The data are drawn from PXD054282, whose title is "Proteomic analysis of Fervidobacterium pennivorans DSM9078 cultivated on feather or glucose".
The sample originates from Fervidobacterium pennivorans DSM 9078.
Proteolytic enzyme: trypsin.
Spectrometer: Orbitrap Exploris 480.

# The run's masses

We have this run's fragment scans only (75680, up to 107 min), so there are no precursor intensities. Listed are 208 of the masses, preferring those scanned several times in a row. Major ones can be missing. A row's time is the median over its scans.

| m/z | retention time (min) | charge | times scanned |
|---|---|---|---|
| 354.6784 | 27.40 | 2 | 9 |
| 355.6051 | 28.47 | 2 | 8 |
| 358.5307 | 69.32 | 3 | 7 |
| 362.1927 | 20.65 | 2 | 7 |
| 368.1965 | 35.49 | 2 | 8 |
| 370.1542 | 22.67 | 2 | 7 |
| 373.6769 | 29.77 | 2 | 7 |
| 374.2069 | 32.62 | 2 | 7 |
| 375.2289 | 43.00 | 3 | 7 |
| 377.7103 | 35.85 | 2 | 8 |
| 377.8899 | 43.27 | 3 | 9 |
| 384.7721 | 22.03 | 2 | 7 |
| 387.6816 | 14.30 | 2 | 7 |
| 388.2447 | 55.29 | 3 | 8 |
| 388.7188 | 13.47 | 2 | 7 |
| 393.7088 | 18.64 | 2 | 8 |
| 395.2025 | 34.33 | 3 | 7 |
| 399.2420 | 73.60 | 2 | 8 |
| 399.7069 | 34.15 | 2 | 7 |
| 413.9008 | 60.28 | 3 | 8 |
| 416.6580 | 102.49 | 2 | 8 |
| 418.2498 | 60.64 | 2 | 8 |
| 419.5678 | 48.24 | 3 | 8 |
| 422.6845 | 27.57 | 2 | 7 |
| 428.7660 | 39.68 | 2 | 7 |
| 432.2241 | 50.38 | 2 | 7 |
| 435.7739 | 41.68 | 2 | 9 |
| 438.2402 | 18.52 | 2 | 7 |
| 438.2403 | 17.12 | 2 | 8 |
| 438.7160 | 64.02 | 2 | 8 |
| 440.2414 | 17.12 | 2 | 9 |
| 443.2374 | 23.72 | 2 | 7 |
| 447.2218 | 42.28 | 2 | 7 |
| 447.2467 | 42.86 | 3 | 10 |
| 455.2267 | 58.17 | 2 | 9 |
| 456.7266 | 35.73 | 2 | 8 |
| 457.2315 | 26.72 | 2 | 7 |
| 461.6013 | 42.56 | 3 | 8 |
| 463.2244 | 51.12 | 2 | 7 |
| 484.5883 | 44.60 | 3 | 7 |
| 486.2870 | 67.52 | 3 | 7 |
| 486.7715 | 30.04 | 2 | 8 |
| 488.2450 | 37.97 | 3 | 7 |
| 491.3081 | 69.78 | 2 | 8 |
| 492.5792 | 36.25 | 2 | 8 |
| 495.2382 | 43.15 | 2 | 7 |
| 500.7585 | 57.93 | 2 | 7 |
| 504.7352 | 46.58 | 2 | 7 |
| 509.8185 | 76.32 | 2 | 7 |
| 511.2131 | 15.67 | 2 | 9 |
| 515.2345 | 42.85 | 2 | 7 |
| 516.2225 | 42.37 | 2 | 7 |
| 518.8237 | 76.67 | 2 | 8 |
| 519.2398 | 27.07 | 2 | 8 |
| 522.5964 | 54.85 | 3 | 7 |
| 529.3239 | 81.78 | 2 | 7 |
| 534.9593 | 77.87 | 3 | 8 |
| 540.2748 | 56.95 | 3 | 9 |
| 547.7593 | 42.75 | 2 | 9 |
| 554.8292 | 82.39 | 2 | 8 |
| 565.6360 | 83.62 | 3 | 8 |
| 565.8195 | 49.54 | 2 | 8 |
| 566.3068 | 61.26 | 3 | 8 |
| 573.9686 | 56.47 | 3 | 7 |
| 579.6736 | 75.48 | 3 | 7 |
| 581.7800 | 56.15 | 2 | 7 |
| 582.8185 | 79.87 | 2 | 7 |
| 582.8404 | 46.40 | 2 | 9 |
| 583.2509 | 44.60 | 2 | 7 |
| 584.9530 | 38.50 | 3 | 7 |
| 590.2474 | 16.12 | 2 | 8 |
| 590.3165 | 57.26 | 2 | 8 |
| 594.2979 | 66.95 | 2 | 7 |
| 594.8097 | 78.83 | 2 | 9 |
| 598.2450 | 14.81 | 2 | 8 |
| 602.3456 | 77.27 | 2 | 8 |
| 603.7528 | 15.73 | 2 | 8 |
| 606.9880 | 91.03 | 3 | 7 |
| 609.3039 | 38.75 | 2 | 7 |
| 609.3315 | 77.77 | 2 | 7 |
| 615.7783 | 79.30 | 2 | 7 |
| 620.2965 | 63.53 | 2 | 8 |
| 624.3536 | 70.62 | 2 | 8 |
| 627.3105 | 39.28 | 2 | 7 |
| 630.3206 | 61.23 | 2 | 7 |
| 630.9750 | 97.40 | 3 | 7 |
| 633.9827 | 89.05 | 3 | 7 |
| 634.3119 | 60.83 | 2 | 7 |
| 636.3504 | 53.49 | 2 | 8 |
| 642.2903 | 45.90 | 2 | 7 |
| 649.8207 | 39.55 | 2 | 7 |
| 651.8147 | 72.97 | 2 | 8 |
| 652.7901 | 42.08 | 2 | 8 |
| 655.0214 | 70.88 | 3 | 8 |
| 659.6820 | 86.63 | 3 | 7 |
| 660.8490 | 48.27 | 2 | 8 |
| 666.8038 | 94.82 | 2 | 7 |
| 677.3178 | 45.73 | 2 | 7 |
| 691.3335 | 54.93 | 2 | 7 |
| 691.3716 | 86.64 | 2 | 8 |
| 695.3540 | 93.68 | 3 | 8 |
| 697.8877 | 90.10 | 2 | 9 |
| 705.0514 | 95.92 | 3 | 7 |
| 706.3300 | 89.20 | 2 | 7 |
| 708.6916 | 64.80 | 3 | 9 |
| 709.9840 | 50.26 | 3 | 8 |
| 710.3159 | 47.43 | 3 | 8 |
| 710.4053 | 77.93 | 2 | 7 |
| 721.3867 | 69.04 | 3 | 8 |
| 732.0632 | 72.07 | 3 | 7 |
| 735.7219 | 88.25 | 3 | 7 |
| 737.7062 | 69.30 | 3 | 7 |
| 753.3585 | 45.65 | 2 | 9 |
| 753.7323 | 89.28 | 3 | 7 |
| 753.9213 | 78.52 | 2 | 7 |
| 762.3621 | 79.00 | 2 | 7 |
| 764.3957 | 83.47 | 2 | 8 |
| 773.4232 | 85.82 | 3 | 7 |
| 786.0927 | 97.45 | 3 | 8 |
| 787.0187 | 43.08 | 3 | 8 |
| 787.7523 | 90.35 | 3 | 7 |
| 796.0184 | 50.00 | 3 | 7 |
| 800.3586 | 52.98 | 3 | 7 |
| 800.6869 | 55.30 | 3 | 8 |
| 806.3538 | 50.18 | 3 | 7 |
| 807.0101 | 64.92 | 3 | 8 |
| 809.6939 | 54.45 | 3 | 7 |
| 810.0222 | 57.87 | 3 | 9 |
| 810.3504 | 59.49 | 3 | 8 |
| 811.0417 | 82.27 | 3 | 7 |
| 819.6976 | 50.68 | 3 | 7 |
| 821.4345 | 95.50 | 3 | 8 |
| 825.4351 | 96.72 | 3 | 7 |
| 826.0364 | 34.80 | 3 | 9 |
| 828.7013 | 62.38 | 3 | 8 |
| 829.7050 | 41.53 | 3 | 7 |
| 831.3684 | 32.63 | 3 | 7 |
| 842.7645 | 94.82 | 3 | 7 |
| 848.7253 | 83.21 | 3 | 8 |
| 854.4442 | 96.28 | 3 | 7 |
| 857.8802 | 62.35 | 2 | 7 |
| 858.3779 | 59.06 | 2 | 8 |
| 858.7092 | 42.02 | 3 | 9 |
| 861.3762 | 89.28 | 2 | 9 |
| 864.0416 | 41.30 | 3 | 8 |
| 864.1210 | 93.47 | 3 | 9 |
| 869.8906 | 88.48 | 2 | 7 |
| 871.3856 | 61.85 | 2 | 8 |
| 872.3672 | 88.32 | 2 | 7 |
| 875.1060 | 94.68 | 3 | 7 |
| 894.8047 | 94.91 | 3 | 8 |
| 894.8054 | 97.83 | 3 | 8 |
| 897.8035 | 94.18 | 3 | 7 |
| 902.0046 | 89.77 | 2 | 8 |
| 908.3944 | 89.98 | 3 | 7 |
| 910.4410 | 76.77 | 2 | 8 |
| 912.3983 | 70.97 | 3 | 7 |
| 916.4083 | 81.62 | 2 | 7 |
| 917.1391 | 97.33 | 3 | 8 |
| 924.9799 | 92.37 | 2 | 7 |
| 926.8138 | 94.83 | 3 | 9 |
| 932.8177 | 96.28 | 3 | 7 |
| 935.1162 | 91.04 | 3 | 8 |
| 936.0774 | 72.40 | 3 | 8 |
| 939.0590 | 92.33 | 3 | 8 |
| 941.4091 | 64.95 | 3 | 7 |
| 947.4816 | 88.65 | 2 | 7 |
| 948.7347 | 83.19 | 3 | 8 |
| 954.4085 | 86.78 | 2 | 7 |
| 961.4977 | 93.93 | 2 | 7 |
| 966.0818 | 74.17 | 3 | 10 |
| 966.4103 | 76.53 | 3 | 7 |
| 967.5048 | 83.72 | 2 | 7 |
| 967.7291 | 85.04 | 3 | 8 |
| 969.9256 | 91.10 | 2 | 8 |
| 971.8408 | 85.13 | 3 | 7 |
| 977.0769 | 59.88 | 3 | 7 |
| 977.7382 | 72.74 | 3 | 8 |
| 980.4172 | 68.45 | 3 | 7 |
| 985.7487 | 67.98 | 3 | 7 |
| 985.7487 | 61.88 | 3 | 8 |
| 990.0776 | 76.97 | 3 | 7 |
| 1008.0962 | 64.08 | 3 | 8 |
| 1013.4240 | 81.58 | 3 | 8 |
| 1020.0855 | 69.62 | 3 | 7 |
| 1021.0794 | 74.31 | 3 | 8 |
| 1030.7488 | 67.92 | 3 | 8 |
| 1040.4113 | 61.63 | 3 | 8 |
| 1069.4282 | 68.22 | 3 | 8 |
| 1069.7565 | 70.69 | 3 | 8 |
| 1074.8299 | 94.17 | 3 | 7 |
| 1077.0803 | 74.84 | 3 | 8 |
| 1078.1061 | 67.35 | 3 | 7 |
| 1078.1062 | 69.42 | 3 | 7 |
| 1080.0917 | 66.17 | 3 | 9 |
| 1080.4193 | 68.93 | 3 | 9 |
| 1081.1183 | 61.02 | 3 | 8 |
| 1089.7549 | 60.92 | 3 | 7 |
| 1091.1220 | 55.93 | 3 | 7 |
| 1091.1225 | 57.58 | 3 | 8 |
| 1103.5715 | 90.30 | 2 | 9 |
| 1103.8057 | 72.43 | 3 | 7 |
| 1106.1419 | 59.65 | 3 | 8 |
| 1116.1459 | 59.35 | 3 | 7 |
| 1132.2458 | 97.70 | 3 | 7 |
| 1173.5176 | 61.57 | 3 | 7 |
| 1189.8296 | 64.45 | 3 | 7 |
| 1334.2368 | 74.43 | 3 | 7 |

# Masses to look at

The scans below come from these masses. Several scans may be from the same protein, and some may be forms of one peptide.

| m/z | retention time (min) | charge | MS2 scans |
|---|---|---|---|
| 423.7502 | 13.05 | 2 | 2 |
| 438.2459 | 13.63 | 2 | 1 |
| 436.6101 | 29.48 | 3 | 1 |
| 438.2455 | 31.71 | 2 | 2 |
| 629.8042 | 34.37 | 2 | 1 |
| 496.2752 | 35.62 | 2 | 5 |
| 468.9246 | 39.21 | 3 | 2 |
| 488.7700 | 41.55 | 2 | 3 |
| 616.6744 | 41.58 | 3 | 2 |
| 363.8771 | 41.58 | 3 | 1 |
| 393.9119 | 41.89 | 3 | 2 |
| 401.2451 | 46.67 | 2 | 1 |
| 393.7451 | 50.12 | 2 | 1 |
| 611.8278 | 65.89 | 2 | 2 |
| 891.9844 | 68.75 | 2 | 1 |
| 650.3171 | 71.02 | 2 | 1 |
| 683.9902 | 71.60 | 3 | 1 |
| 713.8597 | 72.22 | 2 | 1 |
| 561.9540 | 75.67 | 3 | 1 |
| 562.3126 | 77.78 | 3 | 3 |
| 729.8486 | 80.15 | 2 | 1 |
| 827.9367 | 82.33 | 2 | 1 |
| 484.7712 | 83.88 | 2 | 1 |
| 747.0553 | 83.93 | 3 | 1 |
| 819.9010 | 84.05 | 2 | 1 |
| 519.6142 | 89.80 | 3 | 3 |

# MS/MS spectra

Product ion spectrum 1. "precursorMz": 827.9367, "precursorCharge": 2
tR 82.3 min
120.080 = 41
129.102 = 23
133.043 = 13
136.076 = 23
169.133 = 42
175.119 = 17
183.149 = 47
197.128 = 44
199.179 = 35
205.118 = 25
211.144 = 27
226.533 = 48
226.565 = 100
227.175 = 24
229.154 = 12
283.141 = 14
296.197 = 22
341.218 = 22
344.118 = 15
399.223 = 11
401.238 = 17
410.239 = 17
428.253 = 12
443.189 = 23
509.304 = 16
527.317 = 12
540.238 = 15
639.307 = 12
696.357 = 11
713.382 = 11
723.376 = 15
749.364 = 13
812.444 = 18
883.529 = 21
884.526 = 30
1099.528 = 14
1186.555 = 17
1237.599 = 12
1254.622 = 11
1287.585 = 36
Proposed peptide: LINSVADVVNNDPVVS 0.99
Fragment ions: y_2 = 205.118; y_4 = 401.238; b_2 = 227.175; b_3 = 341.218; b_4 = 428.253; b_5 = 527.317; b_7 = 713.382; b_8 = 812.444; b_12 = 1254.622; b_4-H2O = 410.239; b_5-H2O = 509.304; b_7-NH3 = 696.357; b_12-NH3 = 1237.599; a_2 = 199.179; internal PVV = 296.197; internal NND = 344.118; internal VNND = 443.189

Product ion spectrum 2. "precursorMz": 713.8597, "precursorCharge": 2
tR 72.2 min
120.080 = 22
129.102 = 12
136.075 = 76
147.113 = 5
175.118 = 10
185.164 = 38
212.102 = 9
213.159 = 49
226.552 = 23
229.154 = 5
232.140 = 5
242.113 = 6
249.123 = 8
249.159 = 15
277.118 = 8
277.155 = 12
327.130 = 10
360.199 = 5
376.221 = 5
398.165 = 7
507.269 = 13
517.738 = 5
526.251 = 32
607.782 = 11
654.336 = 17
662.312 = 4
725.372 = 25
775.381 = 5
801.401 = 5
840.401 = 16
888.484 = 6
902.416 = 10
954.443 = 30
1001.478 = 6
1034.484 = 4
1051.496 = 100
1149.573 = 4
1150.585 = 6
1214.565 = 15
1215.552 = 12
Proposed peptide: VLYPNDAFFQGR 0.99
Fragment ions: y_1 = 175.118; y_2 = 232.140; y_3 = 360.199; y_4 = 507.269; y_5 = 654.336; y_6 = 725.372; y_7 = 840.401; y_8 = 954.443; y_9 = 1051.496; y_9 2+ = 526.251; y_10 = 1214.565; y_10 2+ = 607.782; b_2 = 213.159; b_3 = 376.221; y_9-NH3 2+ = 517.738; a_2 = 185.164; internal PN = 212.102; internal LY-CO = 249.159; internal LY = 277.155; internal PND = 327.130; internal PNDA = 398.165; imm. F = 120.080; imm. Y = 136.075

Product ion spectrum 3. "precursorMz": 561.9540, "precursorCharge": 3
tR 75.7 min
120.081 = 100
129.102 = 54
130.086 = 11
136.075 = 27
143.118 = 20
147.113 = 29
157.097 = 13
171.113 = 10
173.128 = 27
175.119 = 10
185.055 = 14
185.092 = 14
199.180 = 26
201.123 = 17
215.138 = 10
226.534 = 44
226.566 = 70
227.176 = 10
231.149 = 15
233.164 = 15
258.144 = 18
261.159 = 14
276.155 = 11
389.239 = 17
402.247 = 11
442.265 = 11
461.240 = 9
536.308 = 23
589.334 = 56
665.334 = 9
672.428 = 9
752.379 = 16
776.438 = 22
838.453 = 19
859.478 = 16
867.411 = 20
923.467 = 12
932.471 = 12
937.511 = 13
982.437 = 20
Proposed peptide: KLEAFLDDSEFLEK 0.99
Fragment ions: y_1 = 147.113; y_2 = 276.155; y_3 = 389.239; y_4 = 536.308; y_6 = 752.379; y_7 = 867.411; y_8 = 982.437; b_4 = 442.265; b_5 = 589.334; b_8 = 932.471; y_1-H2O = 129.102; y_1-NH3 = 130.086; y_2-H2O = 258.144; internal LEAF = 461.240; imm. F = 120.081

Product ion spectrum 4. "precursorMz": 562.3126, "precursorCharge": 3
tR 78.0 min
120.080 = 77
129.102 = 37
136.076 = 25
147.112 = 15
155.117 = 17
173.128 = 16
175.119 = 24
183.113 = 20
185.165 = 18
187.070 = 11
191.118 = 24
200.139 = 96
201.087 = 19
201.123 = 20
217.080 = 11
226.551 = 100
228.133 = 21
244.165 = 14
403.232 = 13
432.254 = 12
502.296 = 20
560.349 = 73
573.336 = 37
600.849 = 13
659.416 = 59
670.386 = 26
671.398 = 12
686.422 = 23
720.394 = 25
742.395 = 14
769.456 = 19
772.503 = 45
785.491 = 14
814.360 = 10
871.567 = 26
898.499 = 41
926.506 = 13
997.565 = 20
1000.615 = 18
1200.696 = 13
Proposed peptide: NLQEAEEVLVGSLRK 0.99
Fragment ions: y_1 = 147.112; y_5 = 560.349; y_6 = 659.416; y_7 = 772.503; y_8 = 871.567; y_9 = 1000.615; y_11 = 1200.696; y_11 2+ = 600.849; b_2 = 228.133; b_7 = 814.360; y_1-H2O = 129.102; y_13-H2O 2+ = 720.394; a_2 = 200.139
Apparently also in the isolation window: RLTLEGVEVIAVVER (3+, m/z 561.66): y_1 = 175.119; y_3 = 403.232; y_4 = 502.296; y_5 = 573.336; b_6 = 670.386; y_6 = 686.422; b_7 = 769.456; b_8 = 898.499; b_9 = 997.565

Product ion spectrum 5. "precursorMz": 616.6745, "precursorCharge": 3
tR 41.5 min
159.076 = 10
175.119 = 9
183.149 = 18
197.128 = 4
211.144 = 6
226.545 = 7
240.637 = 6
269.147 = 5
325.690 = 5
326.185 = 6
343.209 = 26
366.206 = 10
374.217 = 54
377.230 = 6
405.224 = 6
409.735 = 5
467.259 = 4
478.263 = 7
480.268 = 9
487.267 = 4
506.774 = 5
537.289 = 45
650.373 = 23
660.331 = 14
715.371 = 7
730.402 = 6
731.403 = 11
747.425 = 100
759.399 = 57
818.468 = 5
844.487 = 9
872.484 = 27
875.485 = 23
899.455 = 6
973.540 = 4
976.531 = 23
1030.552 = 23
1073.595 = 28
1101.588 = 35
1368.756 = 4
Proposed peptide: SSIRDTVITGAPLGHPAR 0.99
Fragment ions: y_1 = 175.119; y_3 = 343.209; y_4 = 480.268; y_4 2+ = 240.637; y_5 = 537.289; y_5 2+ = 269.147; y_6 = 650.373; y_6 2+ = 325.690; y_7 = 747.425; y_7 2+ = 374.217; y_8 = 818.468; y_8 2+ = 409.735; y_9 = 875.485; y_10 = 976.531; b_6 = 660.331; b_7 = 759.399; b_8 = 872.484; b_9 = 973.540; b_9 2+ = 487.267; b_10 = 1030.552; b_11 = 1101.588; b_14 = 1368.756; y_3-NH3 = 326.185; y_7-NH3 = 730.402; b_9-H2O 2+ = 478.263; b_10-H2O 2+ = 506.774; a_7 = 731.403; a_8 = 844.487; a_11 = 1073.595; internal TG = 159.076; internal PL-CO = 183.149; internal PL = 211.144; internal PLGH = 405.224

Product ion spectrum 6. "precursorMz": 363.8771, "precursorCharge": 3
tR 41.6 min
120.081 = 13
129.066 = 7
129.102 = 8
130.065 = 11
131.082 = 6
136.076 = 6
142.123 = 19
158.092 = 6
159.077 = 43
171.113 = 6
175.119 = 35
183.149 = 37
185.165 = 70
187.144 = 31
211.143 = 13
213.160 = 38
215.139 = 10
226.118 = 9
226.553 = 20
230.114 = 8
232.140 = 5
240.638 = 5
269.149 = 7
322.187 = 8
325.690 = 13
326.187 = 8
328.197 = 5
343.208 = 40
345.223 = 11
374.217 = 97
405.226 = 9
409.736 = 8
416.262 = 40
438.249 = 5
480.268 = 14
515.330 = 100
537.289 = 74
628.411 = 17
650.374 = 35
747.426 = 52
Against scan 5, this peptide measures about 758.39 Da lighter. Recurring here: that scan's y_3, y_4, y_4 2+, y_5, y_5 2+, y_6, y_6 2+ and y_8 2+.
Proposed peptide: ITGAPLGHPAR 0.99
Fragment ions: y_1 = 175.119; y_3 = 343.208; y_4 = 480.268; y_4 2+ = 240.638; y_5 = 537.289; y_5 2+ = 269.149; y_6 = 650.374; y_6 2+ = 325.690; y_8 2+ = 409.736; y_9 2+ = 438.249; b_2 = 215.139; y_1-NH3 = 158.092; a_2 = 187.144; internal GA = 129.066; internal TG-CO = 131.082; internal TG = 159.077; internal LG = 171.113; internal PL-CO = 183.149; internal PL = 211.143; internal GAP = 226.118; internal TGA = 230.114; internal PLGH = 405.226

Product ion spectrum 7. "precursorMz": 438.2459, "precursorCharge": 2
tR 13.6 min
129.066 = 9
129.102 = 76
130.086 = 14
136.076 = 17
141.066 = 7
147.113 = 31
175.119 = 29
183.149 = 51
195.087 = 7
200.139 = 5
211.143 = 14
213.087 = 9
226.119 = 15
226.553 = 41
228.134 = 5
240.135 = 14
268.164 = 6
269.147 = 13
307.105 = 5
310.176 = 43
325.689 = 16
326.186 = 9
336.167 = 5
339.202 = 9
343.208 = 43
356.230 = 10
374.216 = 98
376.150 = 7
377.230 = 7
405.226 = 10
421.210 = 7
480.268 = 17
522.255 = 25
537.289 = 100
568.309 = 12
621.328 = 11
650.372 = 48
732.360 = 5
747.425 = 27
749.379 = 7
Compared with scan 6, the neutral mass is about 214.13 Da lighter. The peaks in common include scan 6's y_1, y_3, y_4, y_5, y_5 2+, y_6 and y_6 2+.
Proposed peptide: GAPLGHPAR 0.99
Fragment ions: y_1 = 175.119; y_3 = 343.208; y_4 = 480.268; y_5 = 537.289; y_5 2+ = 269.147; y_6 = 650.372; y_6 2+ = 325.689; y_7 = 747.425; y_7 2+ = 374.216; b_2 = 129.066; b_3 = 226.119; b_4 = 339.202; internal PL-CO = 183.149; internal GH = 195.087; internal PL = 211.143; internal PLG = 268.164; internal PLGH = 405.226

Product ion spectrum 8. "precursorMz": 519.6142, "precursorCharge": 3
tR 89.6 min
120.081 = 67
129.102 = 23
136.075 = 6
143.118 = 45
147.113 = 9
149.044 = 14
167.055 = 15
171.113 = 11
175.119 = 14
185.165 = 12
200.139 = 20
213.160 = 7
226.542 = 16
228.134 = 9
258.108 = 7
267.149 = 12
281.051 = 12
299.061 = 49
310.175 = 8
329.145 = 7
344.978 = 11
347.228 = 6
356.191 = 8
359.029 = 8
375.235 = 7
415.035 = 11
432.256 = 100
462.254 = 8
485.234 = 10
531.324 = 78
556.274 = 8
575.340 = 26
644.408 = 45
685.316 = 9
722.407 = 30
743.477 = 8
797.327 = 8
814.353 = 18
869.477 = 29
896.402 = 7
Against scan 4, this peptide measures about 128.10 Da lighter. Shared peaks include that scan's b_2 and b_7. Shifted by that mass: scan 4's y_5 to 432.256 (y_4 here), y_6 to 531.324 (y_5 here), y_7 to 644.408 (y_6 here), y_8 to 743.477 (y_7 here).
Proposed peptide: NLQEAEEVLVGSLR 0.99
Fragment ions: y_1 = 175.119; y_3 = 375.235; y_4 = 432.256; y_5 = 531.324; y_6 = 644.408; y_7 = 743.477; b_2 = 228.134; b_3 = 356.191; b_4 = 485.234; b_5 = 556.274; b_6 = 685.316; b_7 = 814.353; b_7-NH3 = 797.327; b_8-NH3 = 896.402; a_2 = 200.139; internal VL-CO = 185.165; internal VL = 213.160; internal QE = 258.108; internal QEA = 329.145
Apparently also in the isolation window: GLFFIDSIK (2+, m/z 520.29): y_1 = 147.113; b_2 = 171.113; y_3 = 347.228; y_4 = 462.254; y_5 = 575.340; y_6 = 722.407; y_7 = 869.477

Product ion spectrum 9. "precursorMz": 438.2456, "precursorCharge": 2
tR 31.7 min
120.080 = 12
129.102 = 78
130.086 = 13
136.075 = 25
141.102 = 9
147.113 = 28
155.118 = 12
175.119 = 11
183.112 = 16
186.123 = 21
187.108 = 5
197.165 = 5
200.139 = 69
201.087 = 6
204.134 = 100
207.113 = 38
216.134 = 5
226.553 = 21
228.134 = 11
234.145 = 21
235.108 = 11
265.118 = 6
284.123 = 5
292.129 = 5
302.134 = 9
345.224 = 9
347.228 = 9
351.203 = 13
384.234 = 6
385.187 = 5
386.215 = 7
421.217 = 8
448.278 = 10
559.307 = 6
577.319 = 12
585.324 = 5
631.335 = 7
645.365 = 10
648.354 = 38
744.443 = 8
Proposed peptide: NLAETLSK 0.99
Fragment ions: y_1 = 147.113; y_2 = 234.145; y_3 = 347.228; y_4 = 448.278; y_5 = 577.319; y_6 = 648.354; b_2 = 228.134; y_1-H2O = 129.102; y_1-NH3 = 130.086; y_2-H2O = 216.134; y_5-H2O = 559.307; y_6-NH3 = 631.335; a_2 = 200.139; internal AET-H2O = 284.123; internal AET = 302.134

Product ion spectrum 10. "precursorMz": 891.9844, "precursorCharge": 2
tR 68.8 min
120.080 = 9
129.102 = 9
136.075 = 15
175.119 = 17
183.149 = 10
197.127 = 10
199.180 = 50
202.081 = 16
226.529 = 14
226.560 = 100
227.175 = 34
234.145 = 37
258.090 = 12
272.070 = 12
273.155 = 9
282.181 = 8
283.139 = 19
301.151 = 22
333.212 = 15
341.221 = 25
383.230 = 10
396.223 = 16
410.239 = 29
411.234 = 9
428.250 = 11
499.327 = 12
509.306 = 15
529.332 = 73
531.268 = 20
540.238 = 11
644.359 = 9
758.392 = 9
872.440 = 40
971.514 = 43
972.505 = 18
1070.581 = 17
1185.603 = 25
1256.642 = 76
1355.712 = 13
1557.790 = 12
Compared with scan 1, the neutral mass is about 128.10 Da heavier. Shared peaks include scan 1's b_2, b_3 and b_4. Moved by the same mass: scan 1's y_2 to 333.212 (y_3 here), y_4 to 529.332 (y_5 here).
Proposed peptide: LINSVADVVNNDPVVSK 0.99
Fragment ions: y_2 = 234.145; y_3 = 333.212; y_5 = 529.332; y_6 = 644.359; y_7 = 758.392; y_8 = 872.440; y_9 = 971.514; y_10 = 1070.581; y_11 = 1185.603; y_12 = 1256.642; y_13 = 1355.712; b_2 = 227.175; b_3 = 341.221; b_4 = 428.250; y_1-H2O = 129.102; b_4-H2O = 410.239; b_5-H2O = 509.306; a_2 = 199.180; internal PV = 197.127; internal NS = 202.081; internal NSV-H2O = 283.139; internal NSV = 301.151; internal PVVS = 383.230

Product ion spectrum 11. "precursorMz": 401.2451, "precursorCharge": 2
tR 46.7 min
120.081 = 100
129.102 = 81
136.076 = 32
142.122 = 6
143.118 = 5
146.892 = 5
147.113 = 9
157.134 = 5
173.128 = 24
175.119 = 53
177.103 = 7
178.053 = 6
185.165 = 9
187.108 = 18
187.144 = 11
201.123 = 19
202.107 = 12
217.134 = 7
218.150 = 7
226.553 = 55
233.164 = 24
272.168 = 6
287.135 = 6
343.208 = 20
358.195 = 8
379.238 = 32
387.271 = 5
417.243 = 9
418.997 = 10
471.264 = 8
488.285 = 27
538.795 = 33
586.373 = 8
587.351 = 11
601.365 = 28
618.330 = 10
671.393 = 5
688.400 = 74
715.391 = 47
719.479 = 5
Proposed peptide: ISLAIER 0.90
Fragment ions: y_1 = 175.119; y_3 = 417.243; y_4 = 488.285; y_5 = 601.365; y_6 = 688.400; b_2 = 201.123; y_2-NH3 = 287.135; y_4-NH3 = 471.264; a_2 = 173.128

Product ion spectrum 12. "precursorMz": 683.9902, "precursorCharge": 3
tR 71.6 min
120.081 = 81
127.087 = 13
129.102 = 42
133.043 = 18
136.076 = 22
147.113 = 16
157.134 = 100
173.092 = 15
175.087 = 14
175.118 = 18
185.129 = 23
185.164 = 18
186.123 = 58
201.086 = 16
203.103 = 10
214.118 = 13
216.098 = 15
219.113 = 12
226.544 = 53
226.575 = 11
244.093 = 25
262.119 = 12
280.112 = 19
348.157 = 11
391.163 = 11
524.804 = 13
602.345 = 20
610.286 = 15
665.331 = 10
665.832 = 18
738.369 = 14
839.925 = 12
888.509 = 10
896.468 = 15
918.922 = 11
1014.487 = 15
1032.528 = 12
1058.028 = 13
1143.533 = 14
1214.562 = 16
Proposed peptide: AINEFNFAEFEKGNYEK 0.90
Fragment ions: y_1 = 147.113; y_5 = 610.286; y_6 = 738.369; y_8 = 1014.487; y_9 = 1143.533; y_10 = 1214.562; b_2 = 185.129; y_1-H2O = 129.102; a_2 = 157.134; internal FAE = 348.157; internal NEF = 391.163; imm. F = 120.081; imm. Y = 136.076

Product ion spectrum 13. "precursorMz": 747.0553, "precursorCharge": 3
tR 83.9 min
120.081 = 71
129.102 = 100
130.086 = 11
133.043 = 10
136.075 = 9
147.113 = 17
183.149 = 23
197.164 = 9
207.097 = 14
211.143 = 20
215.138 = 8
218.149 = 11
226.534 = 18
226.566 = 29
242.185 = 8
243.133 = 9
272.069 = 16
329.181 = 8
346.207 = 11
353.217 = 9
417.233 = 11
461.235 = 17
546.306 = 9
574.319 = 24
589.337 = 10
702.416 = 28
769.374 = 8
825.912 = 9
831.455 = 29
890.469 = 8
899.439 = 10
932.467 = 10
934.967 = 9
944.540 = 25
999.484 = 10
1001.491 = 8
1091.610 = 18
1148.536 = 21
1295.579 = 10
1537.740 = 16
Compared with scan 3, this peptide measures about 555.30 Da heavier. Shared peaks include scan 3's b_5, b_8 and y_1. Shifted by that mass: that scan's y_2 to 831.455 (y_7 here), y_3 to 944.540 (y_8 here), y_4 to 1091.610 (y_9 here).
Proposed peptide: KLEAFLDDSEFLEKLDQAK 0.99
Fragment ions: y_1 = 147.113; y_2 = 218.149; y_3 = 346.207; y_4 = 461.235; y_5 = 574.319; y_7 = 831.455; y_8 = 944.540; y_9 = 1091.610; y_9 2+ = 546.306; y_14 2+ = 825.912; y_15 2+ = 899.439; y_16 2+ = 934.967; y_17 2+ = 999.484; b_2 = 242.185; b_5 = 589.337; b_6 = 702.416; b_8 = 932.467; b_10 = 1148.536; b_13 = 1537.740; b_13 2+ = 769.374; y_1-H2O = 129.102; y_1-NH3 = 130.086; y_3-NH3 = 329.181; b_3-H2O = 353.217; b_9-H2O = 1001.491; internal LE-CO = 215.138; internal LE = 243.133; imm. F = 120.081

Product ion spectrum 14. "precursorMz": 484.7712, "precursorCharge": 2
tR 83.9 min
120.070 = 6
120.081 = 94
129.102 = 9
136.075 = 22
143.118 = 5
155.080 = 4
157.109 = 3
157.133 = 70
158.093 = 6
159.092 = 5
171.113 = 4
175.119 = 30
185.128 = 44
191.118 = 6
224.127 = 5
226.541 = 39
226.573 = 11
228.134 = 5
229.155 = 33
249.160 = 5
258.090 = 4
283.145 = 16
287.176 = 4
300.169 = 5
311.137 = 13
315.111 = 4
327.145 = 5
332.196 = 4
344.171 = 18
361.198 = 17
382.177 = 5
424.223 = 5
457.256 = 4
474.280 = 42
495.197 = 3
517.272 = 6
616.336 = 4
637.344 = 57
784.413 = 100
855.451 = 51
Proposed peptide: LAFYIWR 0.99
Fragment ions: y_1 = 175.119; y_2 = 361.198; y_3 = 474.280; y_4 = 637.344; y_5 = 784.413; y_6 = 855.451; b_2 = 185.128; b_3 = 332.196; y_1-H2O = 157.109; y_1-NH3 = 158.093; y_2-NH3 = 344.171; y_3-NH3 = 457.256; a_2 = 157.133; internal FY-CO = 283.145; internal IW = 300.169; internal FY = 311.137; internal AFY = 382.177; internal FYI = 424.223; imm. F = 120.081; imm. Y = 136.075; imm. W = 159.092

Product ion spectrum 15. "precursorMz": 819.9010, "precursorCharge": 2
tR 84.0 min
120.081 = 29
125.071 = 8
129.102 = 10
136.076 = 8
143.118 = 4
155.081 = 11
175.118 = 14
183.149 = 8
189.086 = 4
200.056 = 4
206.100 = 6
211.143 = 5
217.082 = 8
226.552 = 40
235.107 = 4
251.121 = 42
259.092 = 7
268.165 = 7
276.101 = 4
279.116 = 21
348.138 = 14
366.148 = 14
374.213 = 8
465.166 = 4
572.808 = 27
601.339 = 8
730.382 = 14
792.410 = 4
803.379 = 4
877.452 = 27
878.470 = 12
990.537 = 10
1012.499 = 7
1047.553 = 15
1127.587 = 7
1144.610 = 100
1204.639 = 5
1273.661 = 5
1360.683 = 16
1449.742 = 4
Proposed peptide: MFSEPGLFENLAQR 0.99
Fragment ions: y_1 = 175.118; y_3 = 374.213; y_5 = 601.339; y_6 = 730.382; y_7 = 877.452; y_8 = 990.537; y_9 = 1047.553; y_10 = 1144.610; y_10 2+ = 572.808; y_11 = 1273.661; y_12 = 1360.683; b_2 = 279.116; b_3 = 366.148; y_10-NH3 = 1127.587; b_3-H2O = 348.138; a_2 = 251.121; internal PG = 155.081; internal SE-CO = 189.086; internal SE = 217.082; internal FS = 235.107; internal PGL = 268.165; imm. F = 120.081

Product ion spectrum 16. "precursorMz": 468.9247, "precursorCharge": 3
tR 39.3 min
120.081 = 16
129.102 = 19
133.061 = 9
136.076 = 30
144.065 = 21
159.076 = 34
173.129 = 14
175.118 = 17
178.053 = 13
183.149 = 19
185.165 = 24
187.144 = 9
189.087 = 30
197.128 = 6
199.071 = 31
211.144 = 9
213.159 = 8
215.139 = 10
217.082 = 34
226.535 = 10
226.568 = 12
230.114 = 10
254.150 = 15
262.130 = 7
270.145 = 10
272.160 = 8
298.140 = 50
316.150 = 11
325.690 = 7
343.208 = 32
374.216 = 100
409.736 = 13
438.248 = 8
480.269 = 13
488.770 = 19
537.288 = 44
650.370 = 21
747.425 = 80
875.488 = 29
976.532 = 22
Against scan 6, this peptide measures about 315.14 Da heavier. The peaks in common include scan 6's y_1, y_3, y_4, y_5, y_6, y_6 2+, y_8 2+ and y_9 2+.
Proposed peptide: DTVITGAPLGHPAR 0.99
Fragment ions: y_1 = 175.118; y_3 = 343.208; y_4 = 480.269; y_5 = 537.288; y_6 = 650.370; y_6 2+ = 325.690; y_7 = 747.425; y_7 2+ = 374.216; y_8 2+ = 409.736; y_9 = 875.488; y_9 2+ = 438.248; y_10 = 976.532; y_10 2+ = 488.770; b_2 = 217.082; b_3 = 316.150; b_2-H2O = 199.071; b_3-H2O = 298.140; a_2 = 189.087; internal TG = 159.076; internal PL-CO = 183.149; internal VI-CO = 185.165; internal IT-CO = 187.144; internal IT-H2O = 197.128; internal PL = 211.144; internal VI = 213.159; internal IT = 215.139; internal TGA = 230.114; internal ITG-H2O = 254.150; internal ITG = 272.160

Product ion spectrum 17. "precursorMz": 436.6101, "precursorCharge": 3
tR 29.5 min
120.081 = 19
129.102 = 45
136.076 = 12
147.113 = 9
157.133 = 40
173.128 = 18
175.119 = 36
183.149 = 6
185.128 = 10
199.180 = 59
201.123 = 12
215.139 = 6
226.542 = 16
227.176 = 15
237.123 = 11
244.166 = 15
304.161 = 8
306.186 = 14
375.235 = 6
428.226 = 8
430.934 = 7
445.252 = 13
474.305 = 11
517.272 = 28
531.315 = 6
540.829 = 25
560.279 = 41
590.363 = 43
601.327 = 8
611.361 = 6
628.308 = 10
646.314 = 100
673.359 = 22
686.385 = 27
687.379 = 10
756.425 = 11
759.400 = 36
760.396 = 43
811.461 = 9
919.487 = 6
Proposed peptide: KVLRPLPESLR 0.99
Fragment ions: y_1 = 175.119; y_3 = 375.235; y_5 = 601.327; y_7 = 811.461; y_9 2+ = 540.829; y_10 2+ = 590.363; parent-NH3 3+ = 430.934

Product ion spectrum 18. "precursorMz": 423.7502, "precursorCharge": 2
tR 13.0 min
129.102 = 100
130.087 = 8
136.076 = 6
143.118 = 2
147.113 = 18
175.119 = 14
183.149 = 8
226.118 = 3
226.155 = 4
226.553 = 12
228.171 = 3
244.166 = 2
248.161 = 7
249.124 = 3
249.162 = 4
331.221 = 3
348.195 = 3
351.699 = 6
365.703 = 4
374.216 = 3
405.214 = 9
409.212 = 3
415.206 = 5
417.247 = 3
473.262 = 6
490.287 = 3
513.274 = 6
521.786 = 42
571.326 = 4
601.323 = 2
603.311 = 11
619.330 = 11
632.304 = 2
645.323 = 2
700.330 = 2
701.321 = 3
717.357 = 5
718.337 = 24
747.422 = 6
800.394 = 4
Proposed peptide: VKELETK 0.98
Fragment ions: y_1 = 147.113; y_2 = 248.161; y_4 = 490.287; y_5 = 619.330; y_6 = 747.422; y_6 2+ = 374.216; b_2 = 228.171; y_1-H2O = 129.102; y_1-NH3 = 130.087; y_4-NH3 = 473.262; y_5-H2O = 601.323; y_6-NH3 2+ = 365.703

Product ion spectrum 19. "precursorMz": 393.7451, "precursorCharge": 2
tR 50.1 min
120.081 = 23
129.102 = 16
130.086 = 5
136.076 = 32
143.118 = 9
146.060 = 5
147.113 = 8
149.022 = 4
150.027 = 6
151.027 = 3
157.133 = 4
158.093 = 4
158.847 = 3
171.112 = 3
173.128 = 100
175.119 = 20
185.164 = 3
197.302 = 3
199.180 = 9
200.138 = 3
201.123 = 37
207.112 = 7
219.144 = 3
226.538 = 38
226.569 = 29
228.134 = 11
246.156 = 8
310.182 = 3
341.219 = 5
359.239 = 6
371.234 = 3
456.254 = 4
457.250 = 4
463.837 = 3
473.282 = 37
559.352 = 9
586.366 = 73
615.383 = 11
Proposed peptide: SLLNIAR 0.98
Fragment ions: y_1 = 175.119; y_2 = 246.156; y_3 = 359.239; y_4 = 473.282; y_5 = 586.366; b_2 = 201.123; y_1-NH3 = 158.093; y_4-NH3 = 456.254; a_2 = 173.128; internal LN-CO = 200.138; internal LN = 228.134; internal LLN = 341.219

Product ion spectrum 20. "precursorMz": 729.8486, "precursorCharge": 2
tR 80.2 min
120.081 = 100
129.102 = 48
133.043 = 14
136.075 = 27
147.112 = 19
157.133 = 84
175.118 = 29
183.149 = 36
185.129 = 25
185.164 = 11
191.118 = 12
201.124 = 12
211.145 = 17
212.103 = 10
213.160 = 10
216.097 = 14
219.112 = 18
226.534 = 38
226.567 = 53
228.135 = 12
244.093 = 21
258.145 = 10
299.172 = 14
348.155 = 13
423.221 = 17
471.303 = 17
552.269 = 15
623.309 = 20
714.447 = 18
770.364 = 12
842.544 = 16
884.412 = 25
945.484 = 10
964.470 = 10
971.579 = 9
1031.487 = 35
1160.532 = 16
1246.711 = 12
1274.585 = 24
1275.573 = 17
Against scan 12, this peptide measures about 591.27 Da lighter. Shared peaks include that scan's b_2 and y_1. Moved by the same mass: that scan's y_8 to 423.221 (y_3 here), y_9 to 552.269 (y_4 here), y_10 to 623.309 (y_5 here).
Proposed peptide: AINEFNFAEFEK 0.99
Fragment ions: y_1 = 147.112; y_3 = 423.221; y_4 = 552.269; y_5 = 623.309; y_6 = 770.364; y_7 = 884.412; y_8 = 1031.487; y_9 = 1160.532; y_10 = 1274.585; b_2 = 185.129; b_3 = 299.172; y_1-H2O = 129.102; y_2-H2O = 258.145; a_2 = 157.133; internal FA-CO = 191.118; internal NE-CO = 216.097; internal FA = 219.112; internal IN = 228.135; internal NE = 244.093; internal FAE = 348.155; imm. F = 120.081

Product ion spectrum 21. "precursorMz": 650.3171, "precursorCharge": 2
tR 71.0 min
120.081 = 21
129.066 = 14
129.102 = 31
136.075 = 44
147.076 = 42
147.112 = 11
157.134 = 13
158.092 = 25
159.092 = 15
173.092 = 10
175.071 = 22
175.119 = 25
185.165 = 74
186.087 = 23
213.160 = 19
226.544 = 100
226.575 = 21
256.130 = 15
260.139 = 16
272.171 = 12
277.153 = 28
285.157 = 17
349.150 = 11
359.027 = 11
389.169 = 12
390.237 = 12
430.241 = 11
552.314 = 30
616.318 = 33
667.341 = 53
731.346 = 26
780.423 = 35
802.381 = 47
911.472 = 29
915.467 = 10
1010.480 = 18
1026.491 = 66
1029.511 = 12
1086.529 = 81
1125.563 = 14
Proposed peptide: SSVDMIDLYTR 0.99
Fragment ions: y_1 = 175.119; y_4 = 552.314; y_5 = 667.341; y_6 = 780.423; y_7 = 911.472; y_8 = 1026.491; y_9 = 1125.563; b_2 = 175.071; b_4 = 389.169; y_1-NH3 = 158.092; b_3-H2O = 256.130; a_2 = 147.076; imm. Y = 136.075
Apparently also in the isolation window: VIGNLADWASPR (2+, m/z 649.85): b_2 = 213.160; y_2 = 272.171; y_4 = 430.241; y_5 = 616.318; y_6 = 731.346; y_7 = 802.381; y_8 = 915.467; y_9 = 1029.511; y_10 = 1086.529

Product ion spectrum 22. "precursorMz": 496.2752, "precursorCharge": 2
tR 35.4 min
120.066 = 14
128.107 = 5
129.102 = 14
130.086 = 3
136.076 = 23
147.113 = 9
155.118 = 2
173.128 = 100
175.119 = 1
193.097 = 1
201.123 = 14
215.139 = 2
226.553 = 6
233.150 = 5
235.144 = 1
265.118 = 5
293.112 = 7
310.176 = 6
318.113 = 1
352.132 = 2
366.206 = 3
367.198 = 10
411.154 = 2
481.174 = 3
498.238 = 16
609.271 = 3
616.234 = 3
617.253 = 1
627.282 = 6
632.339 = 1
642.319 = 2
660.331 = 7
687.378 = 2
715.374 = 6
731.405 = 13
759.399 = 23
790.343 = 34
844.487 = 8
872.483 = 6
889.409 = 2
Against scan 5, this peptide measures about 856.47 Da lighter. Recurring here: that scan's b_6, b_7 and b_8. Shifted by that mass: scan 5's y_10 to 120.066 (y_1 here).
Proposed peptide: SSIRDTVIT 0.70
Fragment ions: y_1 = 120.066; y_2 = 233.150; b_6 = 660.331; b_7 = 759.399; b_8 = 872.483; y_2-H2O = 215.139; b_6-H2O = 642.319; a_6 = 632.339; a_7 = 731.405; a_8 = 844.487

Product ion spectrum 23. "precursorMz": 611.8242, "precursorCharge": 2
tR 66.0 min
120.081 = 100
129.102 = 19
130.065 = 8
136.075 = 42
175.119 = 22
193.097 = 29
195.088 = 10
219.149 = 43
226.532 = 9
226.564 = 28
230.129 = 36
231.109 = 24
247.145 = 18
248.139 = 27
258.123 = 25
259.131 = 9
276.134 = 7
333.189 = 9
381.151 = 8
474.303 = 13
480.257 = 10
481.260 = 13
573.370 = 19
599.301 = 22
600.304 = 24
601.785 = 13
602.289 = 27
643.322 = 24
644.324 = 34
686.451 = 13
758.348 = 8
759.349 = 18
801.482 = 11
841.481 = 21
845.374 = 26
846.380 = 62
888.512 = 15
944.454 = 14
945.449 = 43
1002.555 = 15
Proposed peptide: GYNSDIVSVLR 0.98
Fragment ions: y_1 = 175.119; y_4 = 474.303; y_5 = 573.370; y_6 = 686.451; y_7 = 801.482; y_8 = 888.512; y_9 = 1002.555; a_2 = 193.097; imm. Y = 136.075

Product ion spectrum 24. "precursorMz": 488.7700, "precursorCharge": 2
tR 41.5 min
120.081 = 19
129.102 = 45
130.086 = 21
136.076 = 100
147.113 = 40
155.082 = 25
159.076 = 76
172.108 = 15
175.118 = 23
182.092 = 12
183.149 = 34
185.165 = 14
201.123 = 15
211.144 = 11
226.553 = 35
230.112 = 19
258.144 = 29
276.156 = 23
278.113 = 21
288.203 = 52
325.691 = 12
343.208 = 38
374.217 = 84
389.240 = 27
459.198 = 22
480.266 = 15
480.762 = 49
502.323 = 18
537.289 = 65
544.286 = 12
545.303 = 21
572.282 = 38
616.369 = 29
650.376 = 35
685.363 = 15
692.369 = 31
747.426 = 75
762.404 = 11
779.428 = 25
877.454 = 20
Compared with scan 7, the neutral mass is about 101.05 Da heavier. Shared peaks include scan 7's y_1, y_3, y_4, y_5, y_6, y_6 2+, y_7 and y_7 2+. Moved by the same mass: scan 7's b_2 to 230.112 (b_3 here).
Proposed peptide: TGAPLGHPAR 0.99
Fragment ions: y_1 = 175.118; y_3 = 343.208; y_4 = 480.266; y_5 = 537.289; y_6 = 650.376; y_6 2+ = 325.691; y_7 = 747.426; y_7 2+ = 374.217; b_2 = 159.076; b_3 = 230.112

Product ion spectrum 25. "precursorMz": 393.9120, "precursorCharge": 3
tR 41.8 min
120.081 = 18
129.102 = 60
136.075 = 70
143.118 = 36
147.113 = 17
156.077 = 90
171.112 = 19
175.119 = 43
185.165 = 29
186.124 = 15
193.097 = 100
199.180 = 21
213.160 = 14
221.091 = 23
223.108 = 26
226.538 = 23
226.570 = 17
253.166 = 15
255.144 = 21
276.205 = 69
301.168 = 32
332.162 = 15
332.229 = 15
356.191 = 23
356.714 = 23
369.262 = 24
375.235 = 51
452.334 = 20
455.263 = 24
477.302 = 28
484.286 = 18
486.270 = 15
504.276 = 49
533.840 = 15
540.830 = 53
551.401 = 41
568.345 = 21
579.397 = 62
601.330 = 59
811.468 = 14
Compared with scan 17, this peptide measures about 128.09 Da lighter. Recurring here: that scan's y_1, y_3, y_5, y_7 and y_9 2+.
Proposed peptide: VLRPLPESLR 0.99
Fragment ions: y_1 = 175.119; y_3 = 375.235; y_4 = 504.276; y_5 = 601.330; y_5 2+ = 301.168; y_7 = 811.468; y_8 2+ = 484.286; y_9 2+ = 540.830; b_2 = 213.160; b_3 = 369.262; b_5 = 579.397; y_4-H2O = 486.270; a_2 = 185.165; a_5 = 551.401

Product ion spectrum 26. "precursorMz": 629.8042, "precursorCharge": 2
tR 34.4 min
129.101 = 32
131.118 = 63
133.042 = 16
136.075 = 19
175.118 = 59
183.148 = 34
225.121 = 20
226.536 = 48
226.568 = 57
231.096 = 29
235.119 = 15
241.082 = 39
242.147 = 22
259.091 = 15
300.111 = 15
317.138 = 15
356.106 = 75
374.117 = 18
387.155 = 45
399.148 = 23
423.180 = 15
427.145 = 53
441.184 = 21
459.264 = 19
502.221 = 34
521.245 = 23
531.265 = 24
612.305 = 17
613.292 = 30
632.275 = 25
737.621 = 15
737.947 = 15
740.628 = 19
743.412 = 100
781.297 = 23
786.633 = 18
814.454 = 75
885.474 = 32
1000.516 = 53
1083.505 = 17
Proposed peptide: EEDAALGNGGLGR 0.99
Fragment ions: y_1 = 175.118; y_5 = 459.264; y_8 = 743.412; y_9 = 814.454; y_10 = 885.474; y_11 = 1000.516; b_2 = 259.091; b_3 = 374.117; y_7-NH3 = 613.292; b_2-H2O = 241.082; b_3-H2O = 356.106; b_4-H2O = 427.145; a_2 = 231.096; internal ALG = 242.147

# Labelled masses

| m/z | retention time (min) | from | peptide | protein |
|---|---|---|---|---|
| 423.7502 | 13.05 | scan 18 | VKELETK | Enoyl-(Acyl-carrier-protein) reductase II (H9UBV8) |
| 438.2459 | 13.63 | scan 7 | GAPLGHPAR | Enoyl-(Acyl-carrier-protein) reductase II (H9UBV8) |
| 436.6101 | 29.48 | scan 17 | KVLRPLPESLR | Membrane-associated Zn-dependent protease (H9UBC7) |
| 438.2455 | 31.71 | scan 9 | NLAETLSK | Alpha-1,4 glucan phosphorylase (H9UEB6) |
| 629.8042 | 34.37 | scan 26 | EEDAALGNGGLGR | Alpha-1,4 glucan phosphorylase (H9UEB6) |
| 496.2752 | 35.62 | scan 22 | SSIRDTVIT (uncertain) | Enoyl-(Acyl-carrier-protein) reductase II (H9UBV8), if the peptide is right |
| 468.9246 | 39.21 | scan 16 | DTVITGAPLGHPAR | Enoyl-(Acyl-carrier-protein) reductase II (H9UBV8) |
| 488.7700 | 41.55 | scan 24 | TGAPLGHPAR | Enoyl-(Acyl-carrier-protein) reductase II (H9UBV8) |
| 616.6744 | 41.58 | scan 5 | SSIRDTVITGAPLGHPAR | Enoyl-(Acyl-carrier-protein) reductase II (H9UBV8) |
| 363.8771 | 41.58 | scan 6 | ITGAPLGHPAR | Enoyl-(Acyl-carrier-protein) reductase II (H9UBV8) |
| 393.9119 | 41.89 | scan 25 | VLRPLPESLR | Membrane-associated Zn-dependent protease (H9UBC7) |
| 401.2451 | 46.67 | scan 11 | ISLAIER | Membrane-associated Zn-dependent protease (H9UBC7) |
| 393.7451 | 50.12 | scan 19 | SLLNIAR | Alpha-1,4 glucan phosphorylase (H9UEB6) |
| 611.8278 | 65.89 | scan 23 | GYNSDIVSVLR | Alpha-1,4 glucan phosphorylase (H9UEB6) |
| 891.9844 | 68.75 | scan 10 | LINSVADVVNNDPVVSK | Alpha-1,4 glucan phosphorylase (H9UEB6) |
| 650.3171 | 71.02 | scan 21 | SSVDMIDLYTR | Membrane-associated Zn-dependent protease (H9UBC7) |
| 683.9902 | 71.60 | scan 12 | AINEFNFAEFEKGNYEK | Alpha-1,4 glucan phosphorylase (H9UEB6) |
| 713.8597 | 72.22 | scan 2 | VLYPNDAFFQGR | Alpha-1,4 glucan phosphorylase (H9UEB6) |
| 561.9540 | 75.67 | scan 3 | KLEAFLDDSEFLEK | Alpha-1,4 glucan phosphorylase (H9UEB6) |
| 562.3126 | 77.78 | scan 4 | NLQEAEEVLVGSLRK | Enoyl-(Acyl-carrier-protein) reductase II (H9UBV8) |
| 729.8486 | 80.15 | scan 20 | AINEFNFAEFEK | Alpha-1,4 glucan phosphorylase (H9UEB6) |
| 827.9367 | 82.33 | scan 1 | LINSVADVVNNDPVVS | Alpha-1,4 glucan phosphorylase (H9UEB6) |
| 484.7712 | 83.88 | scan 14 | LAFYIWR | Membrane-associated Zn-dependent protease (H9UBC7) |
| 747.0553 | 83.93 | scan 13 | KLEAFLDDSEFLEKLDQAK | Alpha-1,4 glucan phosphorylase (H9UEB6) |
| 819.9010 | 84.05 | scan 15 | MFSEPGLFENLAQR | Membrane-associated Zn-dependent protease (H9UBC7) |
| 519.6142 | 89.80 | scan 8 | NLQEAEEVLVGSLR | Enoyl-(Acyl-carrier-protein) reductase II (H9UBV8) |

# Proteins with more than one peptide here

- Scans 1, 2, 3, 9, 10, 12, 13, 19, 20, 23 and 26: 11 peptides of Alpha-1,4 glucan phosphorylase (Ferpe_1806, H9UEB6). These scans cover residues 117-129, 228-238, 244-260, 266-285, 509-527, 610-626 and 796-802 of its 825 residues.
- Scans 4, 5, 6, 7, 8, 16, 18 and 24: 8 peptides of Enoyl-(Acyl-carrier-protein) reductase II (Ferpe_0889, H9UBV8). These scans cover residues 217-234 and 244-265 of its 315 residues. Scan 22 may belong here too.
- Scans 11, 14, 15, 17, 21 and 25: 6 peptides of Membrane-associated Zn-dependent protease (Ferpe_0697, H9UBC7). These scans cover residues 287-297, 316-326, 348-361, 370-376 and 380-386 of its 495 residues.